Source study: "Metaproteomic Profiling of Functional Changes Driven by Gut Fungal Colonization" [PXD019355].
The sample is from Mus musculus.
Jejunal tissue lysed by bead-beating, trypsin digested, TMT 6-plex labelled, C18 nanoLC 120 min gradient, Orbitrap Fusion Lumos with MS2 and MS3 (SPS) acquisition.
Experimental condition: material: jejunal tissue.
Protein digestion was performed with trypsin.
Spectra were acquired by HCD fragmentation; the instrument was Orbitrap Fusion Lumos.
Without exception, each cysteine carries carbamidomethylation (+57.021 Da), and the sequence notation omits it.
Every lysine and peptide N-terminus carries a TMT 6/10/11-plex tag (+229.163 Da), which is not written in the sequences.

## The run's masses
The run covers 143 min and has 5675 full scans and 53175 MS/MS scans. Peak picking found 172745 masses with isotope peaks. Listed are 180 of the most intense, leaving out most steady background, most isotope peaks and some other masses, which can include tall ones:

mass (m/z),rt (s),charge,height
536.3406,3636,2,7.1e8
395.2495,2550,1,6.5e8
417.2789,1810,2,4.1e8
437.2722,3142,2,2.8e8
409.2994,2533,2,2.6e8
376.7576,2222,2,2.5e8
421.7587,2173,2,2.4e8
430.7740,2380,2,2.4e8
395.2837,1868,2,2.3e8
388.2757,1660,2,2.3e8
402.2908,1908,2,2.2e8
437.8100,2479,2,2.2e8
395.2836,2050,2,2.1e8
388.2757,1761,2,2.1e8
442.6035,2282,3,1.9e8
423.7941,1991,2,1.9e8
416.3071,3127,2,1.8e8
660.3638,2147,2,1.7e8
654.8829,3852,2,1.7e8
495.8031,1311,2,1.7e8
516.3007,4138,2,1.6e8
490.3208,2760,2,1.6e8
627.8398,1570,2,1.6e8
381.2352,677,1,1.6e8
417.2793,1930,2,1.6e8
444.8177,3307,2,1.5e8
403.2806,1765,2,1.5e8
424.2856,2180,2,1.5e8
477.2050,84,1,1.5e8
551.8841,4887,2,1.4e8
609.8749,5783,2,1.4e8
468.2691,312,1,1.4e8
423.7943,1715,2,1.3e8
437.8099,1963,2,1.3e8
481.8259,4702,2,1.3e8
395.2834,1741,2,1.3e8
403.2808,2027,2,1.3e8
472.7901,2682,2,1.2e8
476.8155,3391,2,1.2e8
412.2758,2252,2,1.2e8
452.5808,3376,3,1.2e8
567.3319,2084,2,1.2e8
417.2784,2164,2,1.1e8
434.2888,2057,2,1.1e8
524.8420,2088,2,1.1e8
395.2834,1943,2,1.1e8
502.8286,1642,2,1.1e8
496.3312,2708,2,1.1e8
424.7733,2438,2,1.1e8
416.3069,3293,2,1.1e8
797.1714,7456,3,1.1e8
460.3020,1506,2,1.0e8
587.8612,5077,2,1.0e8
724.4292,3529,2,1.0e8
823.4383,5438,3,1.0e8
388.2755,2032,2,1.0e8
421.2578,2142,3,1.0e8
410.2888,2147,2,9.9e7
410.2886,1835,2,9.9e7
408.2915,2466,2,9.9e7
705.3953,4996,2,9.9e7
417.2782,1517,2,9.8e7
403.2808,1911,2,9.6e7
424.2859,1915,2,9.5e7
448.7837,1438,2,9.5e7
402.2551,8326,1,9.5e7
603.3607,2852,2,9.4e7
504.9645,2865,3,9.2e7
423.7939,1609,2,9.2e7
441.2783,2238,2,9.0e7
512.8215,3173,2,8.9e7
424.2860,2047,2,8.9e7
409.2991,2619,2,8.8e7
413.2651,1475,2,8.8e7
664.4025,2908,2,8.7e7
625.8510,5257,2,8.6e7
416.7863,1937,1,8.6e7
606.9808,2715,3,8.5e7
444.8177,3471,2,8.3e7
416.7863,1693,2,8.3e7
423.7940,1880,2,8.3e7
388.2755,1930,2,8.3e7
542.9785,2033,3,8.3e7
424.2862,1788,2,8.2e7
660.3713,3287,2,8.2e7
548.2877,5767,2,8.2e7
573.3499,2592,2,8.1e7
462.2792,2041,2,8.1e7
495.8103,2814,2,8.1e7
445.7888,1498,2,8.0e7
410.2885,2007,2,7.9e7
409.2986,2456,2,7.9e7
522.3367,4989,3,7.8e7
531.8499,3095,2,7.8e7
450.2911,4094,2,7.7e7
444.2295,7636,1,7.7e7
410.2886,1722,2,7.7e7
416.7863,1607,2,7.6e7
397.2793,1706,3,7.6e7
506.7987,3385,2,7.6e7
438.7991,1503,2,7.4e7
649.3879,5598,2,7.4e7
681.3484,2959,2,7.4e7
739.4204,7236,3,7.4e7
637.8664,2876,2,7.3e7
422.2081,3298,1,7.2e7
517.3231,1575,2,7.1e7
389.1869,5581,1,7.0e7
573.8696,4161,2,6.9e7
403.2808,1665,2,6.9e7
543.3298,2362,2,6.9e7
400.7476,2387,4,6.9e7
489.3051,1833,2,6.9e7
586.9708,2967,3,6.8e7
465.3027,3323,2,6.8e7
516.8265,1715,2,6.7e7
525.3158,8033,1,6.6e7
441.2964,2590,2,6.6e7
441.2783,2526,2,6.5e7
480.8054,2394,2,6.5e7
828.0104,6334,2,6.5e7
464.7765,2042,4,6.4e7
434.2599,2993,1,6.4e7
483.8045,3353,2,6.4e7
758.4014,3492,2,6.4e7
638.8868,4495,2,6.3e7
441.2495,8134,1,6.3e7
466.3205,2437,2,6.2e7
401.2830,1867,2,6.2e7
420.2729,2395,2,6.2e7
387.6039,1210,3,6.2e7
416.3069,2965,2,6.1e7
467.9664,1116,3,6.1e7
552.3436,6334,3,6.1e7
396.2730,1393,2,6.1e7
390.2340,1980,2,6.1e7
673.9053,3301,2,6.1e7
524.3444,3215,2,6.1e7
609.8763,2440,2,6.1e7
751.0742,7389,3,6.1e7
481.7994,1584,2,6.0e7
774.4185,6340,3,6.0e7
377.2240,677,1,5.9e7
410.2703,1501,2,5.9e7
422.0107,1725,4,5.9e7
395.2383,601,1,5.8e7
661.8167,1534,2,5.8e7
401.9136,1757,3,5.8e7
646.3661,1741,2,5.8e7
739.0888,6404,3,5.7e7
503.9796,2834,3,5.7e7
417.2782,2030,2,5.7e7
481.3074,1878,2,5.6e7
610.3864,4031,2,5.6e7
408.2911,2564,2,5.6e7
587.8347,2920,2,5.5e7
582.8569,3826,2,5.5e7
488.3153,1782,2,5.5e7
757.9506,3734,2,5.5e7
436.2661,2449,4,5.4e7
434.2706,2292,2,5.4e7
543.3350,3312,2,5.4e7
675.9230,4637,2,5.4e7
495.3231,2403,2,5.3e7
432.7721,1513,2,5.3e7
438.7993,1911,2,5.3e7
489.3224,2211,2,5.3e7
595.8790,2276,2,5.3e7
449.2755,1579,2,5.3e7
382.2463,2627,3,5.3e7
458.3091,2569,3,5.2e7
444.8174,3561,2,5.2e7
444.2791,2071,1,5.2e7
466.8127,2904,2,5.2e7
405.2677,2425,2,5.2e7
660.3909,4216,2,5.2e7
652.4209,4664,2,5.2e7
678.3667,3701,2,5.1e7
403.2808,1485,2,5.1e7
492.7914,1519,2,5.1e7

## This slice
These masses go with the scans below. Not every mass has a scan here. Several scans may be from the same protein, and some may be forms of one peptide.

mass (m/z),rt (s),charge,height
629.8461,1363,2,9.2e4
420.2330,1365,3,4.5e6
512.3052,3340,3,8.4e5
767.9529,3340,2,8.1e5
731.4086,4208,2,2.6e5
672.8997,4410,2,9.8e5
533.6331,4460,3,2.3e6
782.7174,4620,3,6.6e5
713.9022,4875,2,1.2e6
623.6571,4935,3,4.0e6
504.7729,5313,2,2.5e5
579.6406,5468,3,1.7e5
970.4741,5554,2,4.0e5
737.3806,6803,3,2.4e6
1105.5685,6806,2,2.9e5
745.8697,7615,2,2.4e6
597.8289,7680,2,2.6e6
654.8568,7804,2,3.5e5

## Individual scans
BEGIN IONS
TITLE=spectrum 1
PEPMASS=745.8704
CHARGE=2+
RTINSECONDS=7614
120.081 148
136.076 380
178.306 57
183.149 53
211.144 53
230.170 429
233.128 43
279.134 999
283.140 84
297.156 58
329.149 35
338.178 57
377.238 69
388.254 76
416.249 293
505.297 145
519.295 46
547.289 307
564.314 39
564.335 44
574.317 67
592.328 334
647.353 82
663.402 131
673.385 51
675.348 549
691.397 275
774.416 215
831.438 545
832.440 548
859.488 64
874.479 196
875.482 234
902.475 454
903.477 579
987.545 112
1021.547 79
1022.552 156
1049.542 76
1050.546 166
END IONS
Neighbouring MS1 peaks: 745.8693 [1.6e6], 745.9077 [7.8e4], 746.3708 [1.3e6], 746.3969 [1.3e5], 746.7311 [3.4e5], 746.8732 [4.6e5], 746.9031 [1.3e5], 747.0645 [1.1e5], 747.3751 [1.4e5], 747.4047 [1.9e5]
Peak annotations: 279.134 y(2)+; 416.249 b(1)+; 547.289 b(2)+; 675.348 b(3)+; 774.416 b(4)+; 831.438 b(5)+; 902.475 b(6)+; 1049.542 b(7)+; 388.254 a(1)+; 519.295 a(2)+; 647.353 a(3)+; 874.479 a(6)+; 1021.547 a(7)+; 120.081 imm. F; 136.076 imm. Y; 230.170 cleaved tag; 832.440 b(5)+ iso1
Proposed peptide: WMQVGAFYPY, probability 99%
Protein: Sucrase-isomaltase, intestinal (Sis, F8VQM5)

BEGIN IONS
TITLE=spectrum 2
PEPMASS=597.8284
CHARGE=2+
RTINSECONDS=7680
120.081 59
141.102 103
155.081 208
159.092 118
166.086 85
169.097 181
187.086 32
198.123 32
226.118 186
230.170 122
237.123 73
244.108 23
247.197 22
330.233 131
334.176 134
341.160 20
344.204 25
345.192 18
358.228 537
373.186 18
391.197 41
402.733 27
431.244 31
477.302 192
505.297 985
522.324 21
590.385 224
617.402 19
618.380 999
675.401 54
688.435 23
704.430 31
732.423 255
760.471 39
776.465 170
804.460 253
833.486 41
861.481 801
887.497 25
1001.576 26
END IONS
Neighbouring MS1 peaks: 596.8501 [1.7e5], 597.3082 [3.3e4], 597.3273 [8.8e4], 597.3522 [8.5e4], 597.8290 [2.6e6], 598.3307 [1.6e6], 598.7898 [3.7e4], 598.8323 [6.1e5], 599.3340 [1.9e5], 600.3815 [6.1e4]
Peak annotations: 166.086 y(1)+; 237.123 y(2)+; 334.176 y(3)+; 391.197 y(4)+; 358.228 b(1)+; 505.297 b(2)+; 618.380 b(3)+; 804.460 b(4)+; 861.481 b(5)+; 373.186 y(4)-H2O+; 330.233 a(1)+; 477.302 a(2)+; 590.385 a(3)+; 776.465 a(4)+; 833.486 a(5)+; 141.102 int. PA-CO; 155.081 int. GP; 169.097 int. PA; 226.118 int. GPA; 244.108 int. WG; 341.160 int. WGP; 120.081 imm. F; 159.092 imm. W; 230.170 cleaved tag
Proposed peptide: QFLWGPAF, probability 99%
Protein: Sucrase-isomaltase, intestinal (Sis, F8VQM5)

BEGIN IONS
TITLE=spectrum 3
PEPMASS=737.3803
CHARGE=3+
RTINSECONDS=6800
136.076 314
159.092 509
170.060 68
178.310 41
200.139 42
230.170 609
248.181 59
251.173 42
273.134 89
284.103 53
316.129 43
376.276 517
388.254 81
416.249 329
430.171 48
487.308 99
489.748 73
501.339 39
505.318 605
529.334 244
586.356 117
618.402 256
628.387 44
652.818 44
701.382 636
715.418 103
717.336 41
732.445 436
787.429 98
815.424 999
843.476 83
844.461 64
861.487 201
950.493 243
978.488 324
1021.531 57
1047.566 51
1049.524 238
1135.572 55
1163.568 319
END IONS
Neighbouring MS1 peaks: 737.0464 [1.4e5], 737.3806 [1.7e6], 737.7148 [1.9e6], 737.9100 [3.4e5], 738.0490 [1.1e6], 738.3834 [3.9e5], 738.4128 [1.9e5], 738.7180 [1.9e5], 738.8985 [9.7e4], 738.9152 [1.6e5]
Peak annotations: 376.276 y(1)+; 505.318 y(2)+; 618.402 y(3)+; 732.445 y(4)+; 861.487 y(5)+; 1047.566 y(6)+; 416.249 b(1)+; 529.334 b(2)+; 586.356 b(3)+; 701.382 b(4)+; 815.424 b(5)+; 978.488 b(6)+; 1049.524 b(7)+; 1163.568 b(8)+; 487.308 y(2)-H2O+; 715.418 y(4)-NH3+; 843.476 y(5)-H2O+; 844.461 y(5)-NH3+; 388.254 a(1)+; 501.339 a(2)+; 787.429 a(5)+; 950.493 a(6)+; 1021.531 a(7)+; 1135.572 a(8)+; 316.129 int. WE; 430.171 int. NWE; 136.076 imm. Y; 159.092 imm. W; 230.170 cleaved tag
Proposed peptide: WLGDNYANWENLEK, probability 99%
Protein: Sucrase-isomaltase, intestinal (Sis, F8VQM5)

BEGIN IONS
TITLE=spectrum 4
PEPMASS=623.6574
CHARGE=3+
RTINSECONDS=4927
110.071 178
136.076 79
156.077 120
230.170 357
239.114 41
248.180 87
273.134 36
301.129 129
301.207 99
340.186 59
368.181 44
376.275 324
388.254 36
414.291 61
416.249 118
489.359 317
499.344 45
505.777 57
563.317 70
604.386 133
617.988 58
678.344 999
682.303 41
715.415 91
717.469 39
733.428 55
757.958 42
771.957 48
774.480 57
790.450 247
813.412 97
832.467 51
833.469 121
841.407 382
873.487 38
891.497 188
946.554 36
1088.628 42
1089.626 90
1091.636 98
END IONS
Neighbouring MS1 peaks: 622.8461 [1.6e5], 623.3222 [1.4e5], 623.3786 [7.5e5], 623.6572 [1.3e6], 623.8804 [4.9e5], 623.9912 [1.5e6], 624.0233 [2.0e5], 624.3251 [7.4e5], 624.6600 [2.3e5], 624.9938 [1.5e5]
Peak annotations: 376.275 y(1)+; 489.359 y(2)+; 604.386 y(3)+; 733.428 y(4)+; 790.450 y(5)+; 891.497 y(6)+; 416.249 b(1)+; 563.317 b(2)+; 678.344 b(3)+; 841.407 b(4)+; 715.415 y(4)-H2O+; 873.487 y(6)-H2O+; 505.777 y(7)-H2O++; 388.254 a(1)+; 813.412 a(4)+; 239.114 int. HT; 273.134 int. YH-CO; 301.129 int. YH; 110.071 imm. H; 136.076 imm. Y; 230.170 cleaved tag
Proposed peptide: WFDYHTGEDIK, probability 99%
Protein: Sucrase-isomaltase, intestinal (Sis, F8VQM5)

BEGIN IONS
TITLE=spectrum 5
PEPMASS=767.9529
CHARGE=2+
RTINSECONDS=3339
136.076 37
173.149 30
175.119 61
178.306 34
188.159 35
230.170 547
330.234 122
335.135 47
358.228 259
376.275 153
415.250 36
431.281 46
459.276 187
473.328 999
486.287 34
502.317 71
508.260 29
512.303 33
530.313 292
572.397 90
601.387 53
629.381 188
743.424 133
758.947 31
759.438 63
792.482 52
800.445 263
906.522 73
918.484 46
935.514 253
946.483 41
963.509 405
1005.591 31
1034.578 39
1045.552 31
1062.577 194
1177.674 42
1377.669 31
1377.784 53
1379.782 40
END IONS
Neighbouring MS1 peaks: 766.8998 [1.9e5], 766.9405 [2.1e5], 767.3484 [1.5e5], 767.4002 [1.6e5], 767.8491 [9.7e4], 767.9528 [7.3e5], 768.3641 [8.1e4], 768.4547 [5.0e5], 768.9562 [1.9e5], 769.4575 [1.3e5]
Peak annotations: 376.275 y(1)+; 473.328 y(2)+; 572.397 y(3)+; 792.482 y(5)+; 906.522 y(6)+; 1005.591 y(7)+; 1177.674 y(9)+; 358.228 b(1)+; 459.276 b(2)+; 530.313 b(3)+; 629.381 b(4)+; 743.424 b(5)+; 800.445 b(6)+; 963.509 b(7)+; 1062.577 b(8)+; 512.303 b(3)-H2O+; 946.483 b(7)-NH3+; 1045.552 b(8)-NH3+; 330.234 a(1)+; 431.281 a(2)+; 502.317 a(3)+; 601.387 a(4)+; 935.514 a(7)+; 1034.578 a(8)+; 758.947 parent-H2O++; 759.438 parent-NH3++; 335.135 int. NGY; 136.076 imm. Y; 230.170 cleaved tag
Proposed peptide: QTAVNGYVPK, probability 99%
Protein: Sucrase-isomaltase, intestinal (Sis, F8VQM5)

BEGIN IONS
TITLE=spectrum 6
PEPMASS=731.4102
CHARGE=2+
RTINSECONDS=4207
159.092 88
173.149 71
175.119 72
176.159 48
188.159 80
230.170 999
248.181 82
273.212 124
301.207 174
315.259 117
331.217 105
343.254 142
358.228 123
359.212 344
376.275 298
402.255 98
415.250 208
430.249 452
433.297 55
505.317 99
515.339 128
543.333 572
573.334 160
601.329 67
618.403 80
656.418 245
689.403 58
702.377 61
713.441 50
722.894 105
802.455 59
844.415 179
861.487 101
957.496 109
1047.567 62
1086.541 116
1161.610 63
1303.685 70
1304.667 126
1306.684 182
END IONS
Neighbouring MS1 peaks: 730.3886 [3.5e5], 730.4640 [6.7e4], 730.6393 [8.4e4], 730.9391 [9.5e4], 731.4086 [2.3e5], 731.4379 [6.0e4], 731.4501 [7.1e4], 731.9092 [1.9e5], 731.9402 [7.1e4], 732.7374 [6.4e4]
Compared with scan 3, this peptide measures about 748.31 Da lighter. Recurring here: that scan's y(1)+, y(2)+, y(3)+, y(5)+ and y(6)+. Shifted by that mass: scan 3's b(7)+ to 301.207 (b(1)+ here), b(8)+ to 415.250 (b(2)+ here).
Peak annotations: 376.275 y(1)+; 505.317 y(2)+; 618.403 y(3)+; 861.487 y(5)+; 1047.567 y(6)+; 1161.610 y(7)+; 301.207 b(1)+; 415.250 b(2)+; 601.329 b(3)+; 844.415 b(5)+; 957.496 b(6)+; 1086.541 b(7)+; 273.212 a(1)+; 573.334 a(3)+; 722.894 parent-NH3++; 159.092 imm. W; 230.170 cleaved tag
Proposed peptide: ANWENLEK, probability 99%
Protein: Sucrase-isomaltase, intestinal (Sis, F8VQM5)

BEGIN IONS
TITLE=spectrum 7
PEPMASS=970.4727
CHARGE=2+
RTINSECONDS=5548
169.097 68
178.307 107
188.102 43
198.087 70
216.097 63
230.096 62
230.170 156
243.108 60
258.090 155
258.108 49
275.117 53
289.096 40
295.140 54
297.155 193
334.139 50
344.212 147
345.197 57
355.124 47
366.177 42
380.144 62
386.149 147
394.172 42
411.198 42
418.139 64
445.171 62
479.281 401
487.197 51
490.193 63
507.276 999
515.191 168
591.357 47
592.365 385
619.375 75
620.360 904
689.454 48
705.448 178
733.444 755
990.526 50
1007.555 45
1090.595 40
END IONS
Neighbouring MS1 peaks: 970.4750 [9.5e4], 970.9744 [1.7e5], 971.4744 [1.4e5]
Peak annotations: 344.212 b(2)+; 507.276 b(3)+; 620.360 b(4)+; 733.444 b(5)+; 990.526 b(7)+; 380.144 y(3)-NH3+; 479.281 a(3)+; 592.365 a(4)+; 705.448 a(5)+; 169.097 int. PA; 188.102 int. NT-CO; 198.087 int. NT-H2O; 216.097 int. NT; 230.096 int. PC-CO; 243.108 int. QN; 258.090 int. PC; 258.108 int. QE; 289.096 int. CQ; 297.155 int. PAQ; 386.149 int. PCQ; 411.198 int. PAQN; 418.139 int. CQE; 515.191 int. PCQE; 230.170 cleaved tag
Proposed peptide: GGYILPCQEPAQNTY, probability 40%; else anything else, probability 60%
Protein: Sucrase-isomaltase, intestinal (Sis, F8VQM5), if the peptide is right

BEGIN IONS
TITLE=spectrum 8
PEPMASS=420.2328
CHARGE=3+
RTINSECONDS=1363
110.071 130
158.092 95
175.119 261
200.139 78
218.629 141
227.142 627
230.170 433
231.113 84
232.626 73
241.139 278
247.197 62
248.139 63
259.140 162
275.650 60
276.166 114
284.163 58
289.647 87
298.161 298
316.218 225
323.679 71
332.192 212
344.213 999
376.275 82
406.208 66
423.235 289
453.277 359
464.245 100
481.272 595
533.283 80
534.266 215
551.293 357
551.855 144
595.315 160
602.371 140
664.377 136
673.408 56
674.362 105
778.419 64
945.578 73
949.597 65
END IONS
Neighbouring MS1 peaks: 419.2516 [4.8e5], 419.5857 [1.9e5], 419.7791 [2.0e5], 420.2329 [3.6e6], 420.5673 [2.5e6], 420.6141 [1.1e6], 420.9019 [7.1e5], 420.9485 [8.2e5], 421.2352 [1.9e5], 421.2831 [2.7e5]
Peak annotations: 175.119 y(1)+; 276.166 y(2)+; 423.235 y(3)+; 551.293 y(4)+; 664.377 y(5)+; 778.419 y(6)+; 344.213 b(1)+; 481.272 b(2)+; 241.139 b(2)++; 595.315 b(3)+; 298.161 b(3)++; 158.092 y(1)-NH3+; 259.140 y(2)-NH3+; 406.208 y(3)-NH3+; 533.283 y(4)-H2O+; 534.266 y(4)-NH3+; 464.245 b(2)-NH3+; 232.626 b(2)-NH3++; 289.647 b(3)-NH3++; 316.218 a(1)+; 453.277 a(2)+; 110.071 imm. H; 230.170 cleaved tag
Proposed peptide: NHNIQFTR, probability 99%
Protein: Sucrase-isomaltase, intestinal (Sis, F8VQM5)

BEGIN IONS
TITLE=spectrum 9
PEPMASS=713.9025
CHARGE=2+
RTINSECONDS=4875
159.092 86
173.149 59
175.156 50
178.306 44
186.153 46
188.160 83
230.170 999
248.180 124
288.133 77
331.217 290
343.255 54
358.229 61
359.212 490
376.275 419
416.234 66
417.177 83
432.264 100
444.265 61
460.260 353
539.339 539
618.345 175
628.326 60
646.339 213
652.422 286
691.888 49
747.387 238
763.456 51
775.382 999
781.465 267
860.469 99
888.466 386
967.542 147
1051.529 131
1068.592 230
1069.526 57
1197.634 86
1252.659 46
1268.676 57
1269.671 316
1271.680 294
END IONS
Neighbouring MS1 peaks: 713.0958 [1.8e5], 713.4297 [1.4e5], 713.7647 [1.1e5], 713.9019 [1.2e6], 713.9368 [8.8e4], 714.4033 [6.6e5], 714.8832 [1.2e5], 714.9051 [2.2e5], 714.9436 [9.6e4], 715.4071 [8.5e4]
Peak annotations: 376.275 y(1)+; 539.339 y(2)+; 652.422 y(3)+; 781.465 y(4)+; 967.542 y(5)+; 1068.592 y(6)+; 359.212 b(1)+; 460.260 b(2)+; 646.339 b(3)+; 775.382 b(4)+; 888.466 b(5)+; 1051.529 b(6)+; 763.456 y(4)-H2O+; 628.326 b(3)-H2O+; 331.217 a(1)+; 432.264 a(2)+; 618.345 a(3)+; 747.387 a(4)+; 860.469 a(5)+; 288.133 int. TW; 417.177 int. TWE; 159.092 imm. W; 230.170 cleaved tag
Proposed peptide: ETWEIYK, probability 99%
Protein: Sucrase-isomaltase, intestinal (Sis, F8VQM5)

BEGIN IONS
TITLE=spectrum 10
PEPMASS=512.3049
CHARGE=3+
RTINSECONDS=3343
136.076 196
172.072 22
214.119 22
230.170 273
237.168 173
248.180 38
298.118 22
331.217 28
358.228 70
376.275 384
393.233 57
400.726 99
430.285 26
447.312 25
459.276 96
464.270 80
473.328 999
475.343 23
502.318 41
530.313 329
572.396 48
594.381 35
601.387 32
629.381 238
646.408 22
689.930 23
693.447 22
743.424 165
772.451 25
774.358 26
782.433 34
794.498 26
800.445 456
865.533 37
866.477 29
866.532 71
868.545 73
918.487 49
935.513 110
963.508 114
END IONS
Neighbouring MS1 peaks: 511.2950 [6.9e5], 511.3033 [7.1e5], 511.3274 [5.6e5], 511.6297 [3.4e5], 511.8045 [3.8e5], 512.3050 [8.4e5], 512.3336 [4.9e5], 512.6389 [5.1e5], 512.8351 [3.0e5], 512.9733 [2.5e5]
The same neutral mass as scan 5, at another charge and at about the same time. Shared peaks include that scan's b(3)+, b(4)+, b(5)+, b(6)+, b(7)+, y(1)+, y(2)+ and y(3)+.
Peak annotations: 376.275 y(1)+; 473.328 y(2)+; 237.168 y(2)++; 572.396 y(3)+; 393.233 y(9)+++; 358.228 b(1)+; 459.276 b(2)+; 530.313 b(3)+; 629.381 b(4)+; 743.424 b(5)+; 800.445 b(6)+; 963.508 b(7)+; 782.433 b(6)-H2O+; 502.318 a(3)+; 601.387 a(4)+; 772.451 a(6)+; 935.513 a(7)+; 172.072 int. NG; 214.119 int. VN; 136.076 imm. Y; 230.170 cleaved tag
Proposed peptide: QTAVNGYVPK, probability 99%
Protein: Sucrase-isomaltase, intestinal (Sis, F8VQM5)

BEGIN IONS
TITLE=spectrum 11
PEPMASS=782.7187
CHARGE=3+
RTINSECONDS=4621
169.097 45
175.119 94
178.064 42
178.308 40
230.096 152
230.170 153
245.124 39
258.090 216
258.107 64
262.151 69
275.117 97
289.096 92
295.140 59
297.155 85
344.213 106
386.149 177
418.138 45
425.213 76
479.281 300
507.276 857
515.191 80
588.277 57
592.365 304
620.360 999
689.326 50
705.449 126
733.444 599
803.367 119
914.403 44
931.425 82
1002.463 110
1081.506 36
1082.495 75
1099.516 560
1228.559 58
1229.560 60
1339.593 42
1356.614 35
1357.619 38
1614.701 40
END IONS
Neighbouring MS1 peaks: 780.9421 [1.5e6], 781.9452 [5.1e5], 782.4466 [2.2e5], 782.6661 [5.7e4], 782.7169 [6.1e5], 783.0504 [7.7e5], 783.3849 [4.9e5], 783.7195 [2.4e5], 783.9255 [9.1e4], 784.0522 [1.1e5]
Peak annotations: 175.119 y(1)+; 262.151 y(2)+; 425.213 y(3)+; 588.277 y(4)+; 689.326 y(5)+; 803.367 y(6)+; 931.425 y(7)+; 1002.463 y(8)+; 1099.516 y(9)+; 1228.559 y(10)+; 1356.614 y(11)+; 344.213 b(2)+; 507.276 b(3)+; 620.360 b(4)+; 733.444 b(5)+; 245.124 y(2)-NH3+; 914.403 y(7)-NH3+; 1081.506 y(9)-H2O+; 1082.495 y(9)-NH3+; 1339.593 y(11)-NH3+; 479.281 a(3)+; 592.365 a(4)+; 705.449 a(5)+; 169.097 int. PA; 230.096 int. PC-CO; 258.090 int. PC; 258.107 int. QE; 289.096 int. CQ; 297.155 int. PAQ; 386.149 int. PCQ; 418.138 int. CQE; 515.191 int. PCQE; 230.170 cleaved tag; 1229.560 y(10)+ iso1; 1357.619 y(11)+ iso1
Proposed peptide: GGYILPCQEPAQNTYYSR, probability 99%
Protein: Sucrase-isomaltase, intestinal (Sis, F8VQM5)

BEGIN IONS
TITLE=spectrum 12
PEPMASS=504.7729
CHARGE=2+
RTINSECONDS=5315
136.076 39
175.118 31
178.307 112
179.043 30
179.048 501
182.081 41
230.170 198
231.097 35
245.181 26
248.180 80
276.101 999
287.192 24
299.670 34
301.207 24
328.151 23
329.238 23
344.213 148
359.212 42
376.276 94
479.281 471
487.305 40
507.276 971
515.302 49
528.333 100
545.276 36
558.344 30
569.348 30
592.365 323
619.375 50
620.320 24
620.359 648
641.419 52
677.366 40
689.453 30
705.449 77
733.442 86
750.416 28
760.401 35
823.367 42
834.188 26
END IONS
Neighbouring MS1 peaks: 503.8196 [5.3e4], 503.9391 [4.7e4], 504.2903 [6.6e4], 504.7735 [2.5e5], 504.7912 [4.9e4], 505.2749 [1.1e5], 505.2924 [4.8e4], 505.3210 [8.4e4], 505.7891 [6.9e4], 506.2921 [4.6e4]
Compared with scan 11, this peptide measures about 1337.60 Da lighter. The peaks in common include scan 11's b(2)+, b(3)+, b(4)+ and b(5)+.
Peak annotations: 179.048 y(1)+; 276.101 y(2)+; 287.192 b(1)+; 344.213 b(2)+; 507.276 b(3)+; 620.359 b(4)+; 733.442 b(5)+; 479.281 a(3)+; 592.365 a(4)+; 705.449 a(5)+; 136.076 imm. Y; 230.170 cleaved tag
Proposed peptide: GGYILPC, probability 98%
Protein: Sucrase-isomaltase, intestinal (Sis, F8VQM5)

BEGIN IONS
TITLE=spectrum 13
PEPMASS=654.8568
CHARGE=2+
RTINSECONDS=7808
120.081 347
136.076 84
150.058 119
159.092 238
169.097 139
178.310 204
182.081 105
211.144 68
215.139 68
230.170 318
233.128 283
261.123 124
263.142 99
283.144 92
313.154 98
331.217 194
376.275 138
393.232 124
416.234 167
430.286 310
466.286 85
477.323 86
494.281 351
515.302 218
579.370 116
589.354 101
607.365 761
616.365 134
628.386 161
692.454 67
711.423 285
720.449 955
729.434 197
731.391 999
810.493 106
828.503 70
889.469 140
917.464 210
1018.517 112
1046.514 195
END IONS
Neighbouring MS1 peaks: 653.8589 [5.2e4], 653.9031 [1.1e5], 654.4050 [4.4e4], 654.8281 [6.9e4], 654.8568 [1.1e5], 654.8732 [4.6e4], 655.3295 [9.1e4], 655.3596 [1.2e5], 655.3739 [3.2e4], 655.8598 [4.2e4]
Peak annotations: 182.081 y(1)+; 393.232 b(1)+; 494.281 b(2)+; 607.365 b(3)+; 720.449 b(4)+; 589.354 b(3)-H2O+; 466.286 a(2)+; 579.370 a(3)+; 692.454 a(4)+; 120.081 imm. F; 136.076 imm. Y; 230.170 cleaved tag
Proposed peptide: YTLLPYFY, probability 95%
Protein: Sucrase-isomaltase, intestinal (Sis, F8VQM5)

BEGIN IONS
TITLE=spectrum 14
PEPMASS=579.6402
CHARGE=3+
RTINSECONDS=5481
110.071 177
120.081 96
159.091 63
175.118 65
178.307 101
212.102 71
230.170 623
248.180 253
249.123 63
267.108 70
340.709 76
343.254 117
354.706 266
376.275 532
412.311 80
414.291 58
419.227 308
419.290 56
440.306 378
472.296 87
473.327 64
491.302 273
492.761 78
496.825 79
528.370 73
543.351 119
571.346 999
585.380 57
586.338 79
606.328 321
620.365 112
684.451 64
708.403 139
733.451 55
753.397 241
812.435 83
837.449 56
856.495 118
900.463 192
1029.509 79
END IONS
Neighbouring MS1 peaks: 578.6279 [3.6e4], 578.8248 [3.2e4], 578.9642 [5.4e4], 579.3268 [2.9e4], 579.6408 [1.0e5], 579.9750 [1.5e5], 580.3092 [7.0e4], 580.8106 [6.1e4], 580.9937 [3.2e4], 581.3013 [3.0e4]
Peak annotations: 376.275 y(1)+; 491.302 y(2)+; 606.328 y(3)+; 753.397 y(4)+; 900.463 y(5)+; 1029.509 y(6)+; 440.306 b(2)+; 571.346 b(3)+; 708.403 b(4)+; 354.706 b(4)++; 837.449 b(5)+; 419.227 b(5)++; 492.761 b(6)++; 412.311 a(2)+; 543.351 a(3)+; 267.108 int. HE; 110.071 imm. H; 120.081 imm. F; 230.170 cleaved tag
Proposed peptide: PLMHEFFDDK, probability 99%
Protein: Sucrase-isomaltase, intestinal (Sis, F8VQM5)

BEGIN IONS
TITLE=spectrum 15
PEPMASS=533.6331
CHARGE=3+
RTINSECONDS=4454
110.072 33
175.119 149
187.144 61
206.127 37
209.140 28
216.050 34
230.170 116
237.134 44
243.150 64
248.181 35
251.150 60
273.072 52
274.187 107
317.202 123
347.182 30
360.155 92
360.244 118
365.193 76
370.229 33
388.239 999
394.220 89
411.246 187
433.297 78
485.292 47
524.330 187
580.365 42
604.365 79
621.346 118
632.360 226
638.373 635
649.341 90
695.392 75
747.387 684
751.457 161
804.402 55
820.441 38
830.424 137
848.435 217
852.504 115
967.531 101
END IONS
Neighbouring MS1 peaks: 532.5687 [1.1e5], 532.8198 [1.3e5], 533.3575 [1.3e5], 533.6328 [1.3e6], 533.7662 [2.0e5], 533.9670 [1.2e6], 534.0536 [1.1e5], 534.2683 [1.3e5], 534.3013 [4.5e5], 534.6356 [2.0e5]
Peak annotations: 175.119 y(1)+; 274.187 y(2)+; 411.246 y(3)+; 206.127 y(3)++; 524.330 y(4)+; 638.373 y(5)+; 751.457 y(6)+; 852.504 y(7)+; 967.531 y(8)+; 317.202 b(1)+; 388.239 b(2)+; 485.292 b(3)+; 632.360 b(4)+; 747.387 b(5)+; 848.435 b(6)+; 394.220 y(3)-NH3+; 621.346 y(5)-NH3+; 370.229 b(2)-H2O+; 830.424 b(6)-H2O+; 360.244 a(2)+; 604.365 a(4)+; 820.441 a(6)+; 209.140 int. HV-CO; 237.134 int. HV; 251.150 int. LH; 360.155 int. PFD; 365.193 int. NLH; 110.072 imm. H; 230.170 cleaved tag
Proposed peptide: SAPFDTINLHVR, probability 99%
Protein: Sucrase-isomaltase, intestinal (Sis, F8VQM5)

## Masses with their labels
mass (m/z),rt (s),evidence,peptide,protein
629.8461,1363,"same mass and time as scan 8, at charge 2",NHNIQFTR,Sis
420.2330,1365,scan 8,NHNIQFTR,Sis
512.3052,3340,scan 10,QTAVNGYVPK,Sis
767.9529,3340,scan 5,QTAVNGYVPK,Sis
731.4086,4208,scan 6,ANWENLEK,Sis
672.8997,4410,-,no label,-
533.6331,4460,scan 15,SAPFDTINLHVR,Sis
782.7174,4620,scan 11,GGYILPCQEPAQNTYYSR,Sis
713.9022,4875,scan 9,ETWEIYK,Sis
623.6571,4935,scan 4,WFDYHTGEDIK,Sis
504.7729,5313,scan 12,GGYILPC,Sis
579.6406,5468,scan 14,PLMHEFFDDK,Sis
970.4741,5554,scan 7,GGYILPCQEPAQNTY (only a guess),"Sis, if the peptide is right"
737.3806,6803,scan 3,WLGDNYANWENLEK,Sis
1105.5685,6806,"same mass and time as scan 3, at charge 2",WLGDNYANWENLEK,Sis
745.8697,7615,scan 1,WMQVGAFYPY,Sis
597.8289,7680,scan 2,QFLWGPAF,Sis
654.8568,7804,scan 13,YTLLPYFY,Sis

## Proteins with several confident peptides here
- Scans 1, 2, 3, 4, 5, 6, 8, 9, 10, 11, 12, 13, 14 and 15: 13 peptides of Sucrase-isomaltase, intestinal (Sis, F8VQM5). These scans cover residues 1488-1501, 1536-1545, 1548-1555, 1578-1585, 1601-1625, 1635-1644, 1647-1657 and 1666-1695 of its 1818 residues. Scan 7 may belong here too.